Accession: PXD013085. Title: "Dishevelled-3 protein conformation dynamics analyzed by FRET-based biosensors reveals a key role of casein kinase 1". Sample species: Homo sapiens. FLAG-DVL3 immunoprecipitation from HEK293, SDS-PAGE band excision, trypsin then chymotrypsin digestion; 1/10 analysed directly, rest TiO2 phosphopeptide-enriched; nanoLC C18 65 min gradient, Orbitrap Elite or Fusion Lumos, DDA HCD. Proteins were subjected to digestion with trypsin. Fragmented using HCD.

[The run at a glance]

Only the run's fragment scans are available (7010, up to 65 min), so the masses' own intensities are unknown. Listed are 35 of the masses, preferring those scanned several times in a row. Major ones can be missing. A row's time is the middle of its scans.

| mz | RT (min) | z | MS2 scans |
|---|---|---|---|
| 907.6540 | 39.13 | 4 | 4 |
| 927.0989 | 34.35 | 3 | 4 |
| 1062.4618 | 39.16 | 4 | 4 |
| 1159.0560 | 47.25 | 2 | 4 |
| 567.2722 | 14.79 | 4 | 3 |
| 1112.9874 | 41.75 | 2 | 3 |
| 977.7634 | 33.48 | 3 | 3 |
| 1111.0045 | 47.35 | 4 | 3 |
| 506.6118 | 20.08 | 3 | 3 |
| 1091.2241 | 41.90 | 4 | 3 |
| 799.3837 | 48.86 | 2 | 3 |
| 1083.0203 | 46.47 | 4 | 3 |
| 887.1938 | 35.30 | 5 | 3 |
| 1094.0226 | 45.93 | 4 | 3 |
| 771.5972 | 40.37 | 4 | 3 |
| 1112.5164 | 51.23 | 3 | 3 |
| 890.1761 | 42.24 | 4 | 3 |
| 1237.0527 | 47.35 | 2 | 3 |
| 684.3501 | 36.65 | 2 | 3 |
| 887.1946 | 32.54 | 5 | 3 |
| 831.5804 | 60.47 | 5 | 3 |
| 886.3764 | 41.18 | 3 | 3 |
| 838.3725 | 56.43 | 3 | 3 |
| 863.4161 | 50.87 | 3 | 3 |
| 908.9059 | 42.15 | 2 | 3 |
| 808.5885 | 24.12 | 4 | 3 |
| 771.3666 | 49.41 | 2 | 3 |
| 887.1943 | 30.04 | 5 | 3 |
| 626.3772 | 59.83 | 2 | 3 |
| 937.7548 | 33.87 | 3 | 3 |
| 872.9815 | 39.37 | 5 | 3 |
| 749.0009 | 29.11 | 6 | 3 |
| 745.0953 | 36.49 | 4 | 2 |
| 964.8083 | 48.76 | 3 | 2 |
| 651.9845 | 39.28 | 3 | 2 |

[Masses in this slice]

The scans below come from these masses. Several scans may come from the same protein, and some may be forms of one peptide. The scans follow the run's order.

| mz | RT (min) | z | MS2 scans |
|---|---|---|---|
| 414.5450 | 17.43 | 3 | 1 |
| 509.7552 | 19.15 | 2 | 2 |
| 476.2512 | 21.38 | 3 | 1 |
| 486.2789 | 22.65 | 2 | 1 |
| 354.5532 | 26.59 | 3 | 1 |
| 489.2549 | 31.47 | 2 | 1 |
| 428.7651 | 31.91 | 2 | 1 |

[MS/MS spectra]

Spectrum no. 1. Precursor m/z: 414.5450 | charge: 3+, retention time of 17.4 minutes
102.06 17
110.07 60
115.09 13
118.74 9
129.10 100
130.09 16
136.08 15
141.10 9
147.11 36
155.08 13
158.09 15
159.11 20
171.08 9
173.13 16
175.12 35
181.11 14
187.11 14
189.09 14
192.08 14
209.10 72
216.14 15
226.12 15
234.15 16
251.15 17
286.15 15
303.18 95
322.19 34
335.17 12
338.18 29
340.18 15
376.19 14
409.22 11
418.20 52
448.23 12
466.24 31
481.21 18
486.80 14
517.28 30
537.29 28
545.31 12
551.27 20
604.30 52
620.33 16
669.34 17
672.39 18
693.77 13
Putative IDs: {"AHISGATSVDQR": "near certain"}
Protein: Nucleolar RNA helicase 2 (DDX21, Q9NR30)
Annotation:
- H immonium, 110.07
- y1-NH3, 158.09
- internal-SV-CO, 159.11
- internal-TS-H2O, 171.08
- y1, 175.12
- a2, 181.11
- internal-SV, 187.11
- internal-TS, 189.09
- b2, 209.10
- internal-HI, 251.15
- y2-NH3, 286.15
- y2, 303.18
- b3, 322.19
- internal-HIS, 338.18
- b4, 409.22
- y3, 418.20
- b5-H2O, 448.23
- b5, 466.24
- y4, 517.28
- b6, 537.29
- y5, 604.30
- b7-H2O, 620.33

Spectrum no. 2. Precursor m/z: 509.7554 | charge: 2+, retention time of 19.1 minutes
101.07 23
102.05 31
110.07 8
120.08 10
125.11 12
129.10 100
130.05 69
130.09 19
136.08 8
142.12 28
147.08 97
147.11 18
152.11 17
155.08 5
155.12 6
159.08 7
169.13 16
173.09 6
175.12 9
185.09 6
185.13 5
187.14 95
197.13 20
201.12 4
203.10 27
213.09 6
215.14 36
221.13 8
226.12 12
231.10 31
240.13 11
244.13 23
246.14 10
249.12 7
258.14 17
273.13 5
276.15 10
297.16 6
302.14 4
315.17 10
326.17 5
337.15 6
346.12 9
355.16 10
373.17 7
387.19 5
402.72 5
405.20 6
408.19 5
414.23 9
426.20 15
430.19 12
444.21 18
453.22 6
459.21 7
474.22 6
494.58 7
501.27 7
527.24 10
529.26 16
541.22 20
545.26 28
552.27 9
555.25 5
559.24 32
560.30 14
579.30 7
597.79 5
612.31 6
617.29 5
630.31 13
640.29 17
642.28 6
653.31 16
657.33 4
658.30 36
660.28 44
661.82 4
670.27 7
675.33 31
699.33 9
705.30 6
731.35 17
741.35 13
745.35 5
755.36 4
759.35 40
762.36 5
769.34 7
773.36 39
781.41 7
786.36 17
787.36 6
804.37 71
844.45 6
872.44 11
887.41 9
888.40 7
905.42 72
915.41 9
Putative IDs: {"LTEDKADVQ": "near certain"}
Protein: Transcription intermediary factor 1-beta (TRIM28, Q13263)
Annotation:
- Q immonium, 101.07
- E immonium, 102.05
- y1-NH3, 130.05
- y1, 147.08
- a2, 187.14
- b2-H2O, 197.13
- internal-TE-CO, 203.10
- internal-TE-H2O, 213.09
- b2, 215.14
- internal-TE, 231.10
- internal-DK, 244.13
- y2, 246.14
- internal-DKA, 315.17
- b3-H2O, 326.17
- internal-TED, 346.12
- internal-EDK-H2O, 355.16
- internal-EDK, 373.17
- b7^2+, 387.19
- internal-KADV, 414.23
- internal-DKAD, 430.19
- y8-H2O^2+, 444.21
- y8^2+, 453.22
- b4, 459.21
- y5, 560.30
- y6-H2O, 657.33
- y6-NH3, 658.30
- y6, 675.33
- b7-H2O, 755.36
- b7, 773.36
- y7-H2O, 786.36
- y7-NH3, 787.36
- y7, 804.37
- a8, 844.45
- b8, 872.44
- y8-H2O, 887.41
- y8-NH3, 888.40
- y8, 905.42

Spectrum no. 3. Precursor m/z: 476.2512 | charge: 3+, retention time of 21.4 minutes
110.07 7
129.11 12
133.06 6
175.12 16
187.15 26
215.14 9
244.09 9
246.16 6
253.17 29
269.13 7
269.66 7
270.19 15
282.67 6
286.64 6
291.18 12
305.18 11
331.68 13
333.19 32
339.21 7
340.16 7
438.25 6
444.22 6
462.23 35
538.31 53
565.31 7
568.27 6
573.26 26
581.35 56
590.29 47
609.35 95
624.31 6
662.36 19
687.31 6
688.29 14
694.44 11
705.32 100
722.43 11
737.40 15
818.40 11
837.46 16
Putative IDs: {"IRPGNALDQESAR": "near certain"}
Protein: Exosome complex exonuclease RRP44 (DIS3, Q9Y2L1)
Annotation:
- b3-H2O^2+, 175.12
- internal-DQ, 244.09
- b2-NH3, 253.17
- internal-PGN, 269.13
- b5^2+, 269.66
- b2, 270.19
- y5-H2O^2+, 286.64
- b6^2+, 305.18
- y3, 333.19
- internal-PGNA, 340.16
- y4-H2O, 444.22
- y4, 462.23
- b5, 538.31
- internal-PGNALD, 568.27
- y5-NH3, 573.26
- a6, 581.35
- y5, 590.29
- b6, 609.35
- y6-H2O, 687.31
- y6-NH3, 688.29
- a7, 694.44
- y6, 705.32
- b7, 722.43
- y7, 818.40
- b8, 837.46

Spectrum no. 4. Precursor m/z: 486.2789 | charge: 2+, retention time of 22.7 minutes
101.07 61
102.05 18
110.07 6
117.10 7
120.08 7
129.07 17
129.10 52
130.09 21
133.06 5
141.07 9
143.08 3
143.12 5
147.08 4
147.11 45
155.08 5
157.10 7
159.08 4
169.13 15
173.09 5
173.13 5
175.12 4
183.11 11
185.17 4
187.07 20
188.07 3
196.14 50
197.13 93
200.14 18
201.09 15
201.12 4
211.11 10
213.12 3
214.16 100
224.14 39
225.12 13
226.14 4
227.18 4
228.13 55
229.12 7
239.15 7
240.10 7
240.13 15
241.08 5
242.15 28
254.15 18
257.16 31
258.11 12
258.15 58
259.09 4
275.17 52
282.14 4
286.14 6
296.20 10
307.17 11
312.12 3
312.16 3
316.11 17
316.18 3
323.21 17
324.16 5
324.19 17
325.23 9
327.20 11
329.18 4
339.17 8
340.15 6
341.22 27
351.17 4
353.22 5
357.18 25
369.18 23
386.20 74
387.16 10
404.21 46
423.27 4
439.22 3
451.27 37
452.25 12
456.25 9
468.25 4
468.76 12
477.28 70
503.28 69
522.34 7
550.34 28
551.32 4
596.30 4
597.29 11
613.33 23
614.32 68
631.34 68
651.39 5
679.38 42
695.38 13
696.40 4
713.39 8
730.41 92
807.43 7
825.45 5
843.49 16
Putative IDs: {"QLVQVEQK": "near certain"}
Protein: Nucleolar RNA helicase 2 (DDX21, Q9NR30)
Annotation:
- a1, 101.07
- E immonium, 102.05
- y1-H2O, 129.10
- y1-NH3, 130.09
- y1, 147.11
- internal-VQ-CO, 200.14
- internal-VE-CO, 201.12
- internal-VE-H2O, 211.11
- a2, 214.16
- b2-H2O, 224.14
- b2-NH3, 225.12
- internal-VQ, 228.13
- internal-VE, 229.12
- internal-EQ-H2O, 240.10
- b2, 242.15
- y2-H2O, 257.16
- internal-EQ, 258.11
- y2-NH3, 258.15
- y2, 275.17
- y5-H2O^2+, 307.17
- y5^2+, 316.18
- b3-H2O, 323.21
- b3-NH3, 324.19
- internal-VQV, 327.20
- internal-QVE-H2O, 339.17
- b3, 341.22
- internal-QVE, 357.18
- y3-H2O, 386.20
- y3, 404.21
- b4-H2O, 451.27
- b4-NH3, 452.25
- internal-VQVE, 456.25
- prec-H2O^2+, 477.28
- y4, 503.28
- b5-H2O, 550.34
- b5-NH3, 551.32
- y5-H2O, 613.33
- y5-NH3, 614.32
- y5, 631.34
- b6-H2O, 679.38
- y6-NH3, 713.39
- y6, 730.41
- b7-H2O, 807.43
- b7, 825.45
- y7, 843.49

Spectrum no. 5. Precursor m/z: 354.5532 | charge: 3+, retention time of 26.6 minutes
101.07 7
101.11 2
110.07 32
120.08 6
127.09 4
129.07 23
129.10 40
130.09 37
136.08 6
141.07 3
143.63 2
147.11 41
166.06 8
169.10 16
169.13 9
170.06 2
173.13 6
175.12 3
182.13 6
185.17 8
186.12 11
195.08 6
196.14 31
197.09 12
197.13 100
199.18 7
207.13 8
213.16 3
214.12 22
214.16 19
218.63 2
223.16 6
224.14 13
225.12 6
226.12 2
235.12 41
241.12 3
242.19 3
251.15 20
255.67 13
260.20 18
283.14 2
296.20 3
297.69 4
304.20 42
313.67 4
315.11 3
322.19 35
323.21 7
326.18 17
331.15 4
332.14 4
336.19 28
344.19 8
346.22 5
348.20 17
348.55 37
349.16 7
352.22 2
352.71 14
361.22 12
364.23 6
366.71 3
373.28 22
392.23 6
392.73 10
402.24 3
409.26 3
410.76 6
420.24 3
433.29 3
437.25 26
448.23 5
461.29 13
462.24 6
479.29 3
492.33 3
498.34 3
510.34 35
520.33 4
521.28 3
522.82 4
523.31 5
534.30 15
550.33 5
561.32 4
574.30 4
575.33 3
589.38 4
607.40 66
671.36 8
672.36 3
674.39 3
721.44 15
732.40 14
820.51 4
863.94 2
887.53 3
Putative IDs: {"QIVNPHLLK": "near certain"}
Protein: Ribonucleoside-diphosphate reductase large subunit (RRM1, P23921)
Annotation:
- a1, 101.07
- K immonium, 101.11
- H immonium, 110.07
- y1-H2O, 129.10
- y1-NH3, 130.09
- y1, 147.11
- internal-IV-CO, 185.17
- internal-VN-CO, 186.12
- internal-PH-CO, 207.13
- internal-IV, 213.16
- internal-VN, 214.12
- a2, 214.16
- internal-HL-CO, 223.16
- b2-H2O, 224.14
- b2-NH3, 225.12
- internal-PH, 235.12
- y2-H2O, 242.19
- internal-HL, 251.15
- y4^2+, 255.67
- y2, 260.20
- y5^2+, 304.20
- b3-H2O, 323.21
- b6-H2O^2+, 336.19
- internal-PHL, 348.20
- prec-H2O^3+, 348.55
- internal-NPH, 349.16
- y6-NH3^2+, 352.71
- y6^2+, 361.22
- internal-HLL, 364.23
- y3, 373.28
- b7-H2O^2+, 392.73
- y7-NH3^2+, 402.24
- y7^2+, 410.76
- b4-H2O, 437.25
- internal-VNPH, 448.23
- internal-PHLL, 461.29
- internal-NPHL, 462.24
- y4-H2O, 492.33
- y4, 510.34
- b5-H2O, 534.30
- y5, 607.40
- b6-H2O, 671.36
- y6, 721.44
- y7, 820.51

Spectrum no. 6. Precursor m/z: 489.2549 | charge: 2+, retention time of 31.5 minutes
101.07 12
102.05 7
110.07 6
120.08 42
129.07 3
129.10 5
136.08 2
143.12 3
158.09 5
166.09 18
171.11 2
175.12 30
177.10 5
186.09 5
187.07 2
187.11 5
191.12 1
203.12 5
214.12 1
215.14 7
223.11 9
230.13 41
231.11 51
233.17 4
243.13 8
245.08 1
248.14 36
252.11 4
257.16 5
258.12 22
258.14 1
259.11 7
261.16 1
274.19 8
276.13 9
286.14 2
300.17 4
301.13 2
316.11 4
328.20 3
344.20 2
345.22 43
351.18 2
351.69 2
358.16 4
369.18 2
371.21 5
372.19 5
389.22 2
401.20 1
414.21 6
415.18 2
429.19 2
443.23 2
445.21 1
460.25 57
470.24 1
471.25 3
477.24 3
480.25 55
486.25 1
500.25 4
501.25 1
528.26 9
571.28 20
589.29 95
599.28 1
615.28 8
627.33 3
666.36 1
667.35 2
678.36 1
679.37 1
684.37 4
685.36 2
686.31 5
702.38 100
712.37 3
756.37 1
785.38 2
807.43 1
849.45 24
Putative IDs: {"QFLEDAVR": "near certain"}
Protein: Transcription intermediary factor 1-beta (TRIM28, Q13263)
Annotation:
- a1, 101.07
- E immonium, 102.05
- F immonium, 120.08
- internal-AV-CO, 143.12
- y1-NH3, 158.09
- internal-AV, 171.11
- y1, 175.12
- internal-DA, 187.07
- internal-LE-CO, 215.14
- internal-FL-CO, 233.17
- internal-LE, 243.13
- internal-ED, 245.08
- a2, 248.14
- y2-NH3, 257.16
- b2-H2O, 258.12
- b2-NH3, 259.11
- internal-FL, 261.16
- y2, 274.19
- b2, 276.13
- internal-DAV, 286.14
- internal-EDA, 316.11
- y3-NH3, 328.20
- y3, 345.22
- y6^2+, 351.69
- internal-LED, 358.16
- b3-H2O, 371.21
- b3-NH3, 372.19
- b3, 389.22
- y4-NH3, 443.23
- y4, 460.25
- prec-H2O^2+, 480.25
- b4-H2O, 500.25
- y5-H2O, 571.28
- y5, 589.29
- b5-H2O, 615.28
- y6-H2O, 684.37
- y6-NH3, 685.36
- b6-H2O, 686.31
- y6, 702.38
- b7-H2O, 785.38
- y7, 849.45

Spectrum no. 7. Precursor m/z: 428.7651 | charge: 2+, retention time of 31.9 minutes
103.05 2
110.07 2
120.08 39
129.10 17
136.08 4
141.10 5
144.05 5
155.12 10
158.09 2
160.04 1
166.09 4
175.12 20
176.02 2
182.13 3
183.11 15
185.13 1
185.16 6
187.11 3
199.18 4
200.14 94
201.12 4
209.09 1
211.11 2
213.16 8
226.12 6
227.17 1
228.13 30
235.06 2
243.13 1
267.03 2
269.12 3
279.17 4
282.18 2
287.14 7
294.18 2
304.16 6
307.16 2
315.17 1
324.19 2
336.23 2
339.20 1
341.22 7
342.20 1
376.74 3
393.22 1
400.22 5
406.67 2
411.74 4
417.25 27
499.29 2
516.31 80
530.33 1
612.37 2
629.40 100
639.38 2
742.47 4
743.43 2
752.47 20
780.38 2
Putative IDs: {"NLIVIER": "near certain"}
Protein: Transcription intermediary factor 1-beta (TRIM28, Q13263)
Annotation:
- y1-NH3, 158.09
- y1, 175.12
- internal-IV-CO, 185.16
- internal-LI-CO, 199.18
- a2, 200.14
- b2-NH3, 211.11
- internal-IV, 213.16
- internal-LI, 227.17
- b2, 228.13
- internal-IE, 243.13
- y2-NH3, 287.14
- y2, 304.16
- b3-NH3, 324.19
- b3, 341.22
- internal-VIE, 342.20
- y3-NH3, 400.22
- y3, 417.25
- y4-NH3, 499.29
- y4, 516.31
- y5-NH3, 612.37
- y5, 629.40

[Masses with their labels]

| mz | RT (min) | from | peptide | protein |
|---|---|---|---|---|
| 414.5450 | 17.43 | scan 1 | AHISGATSVDQR | DDX21 |
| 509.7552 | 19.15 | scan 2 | LTEDKADVQ | TRIM28 |
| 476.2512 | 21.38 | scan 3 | IRPGNALDQESAR | DIS3 |
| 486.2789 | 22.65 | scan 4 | QLVQVEQK | DDX21 |
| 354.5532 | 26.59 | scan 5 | QIVNPHLLK | RRM1 |
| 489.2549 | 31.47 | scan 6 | QFLEDAVR | TRIM28 |
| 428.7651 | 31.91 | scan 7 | NLIVIER | TRIM28 |

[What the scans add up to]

- Scans 1 and 4: 2 peptides of Nucleolar RNA helicase 2 (DDX21, Q9NR30). These scans cover residues 548-555 and 616-627 of its 783 residues.
- Scans 2, 6 and 7: 3 peptides of Transcription intermediary factor 1-beta (TRIM28, Q13263). These scans cover residues 243-250, 518-524 and 775-783 of its 835 residues.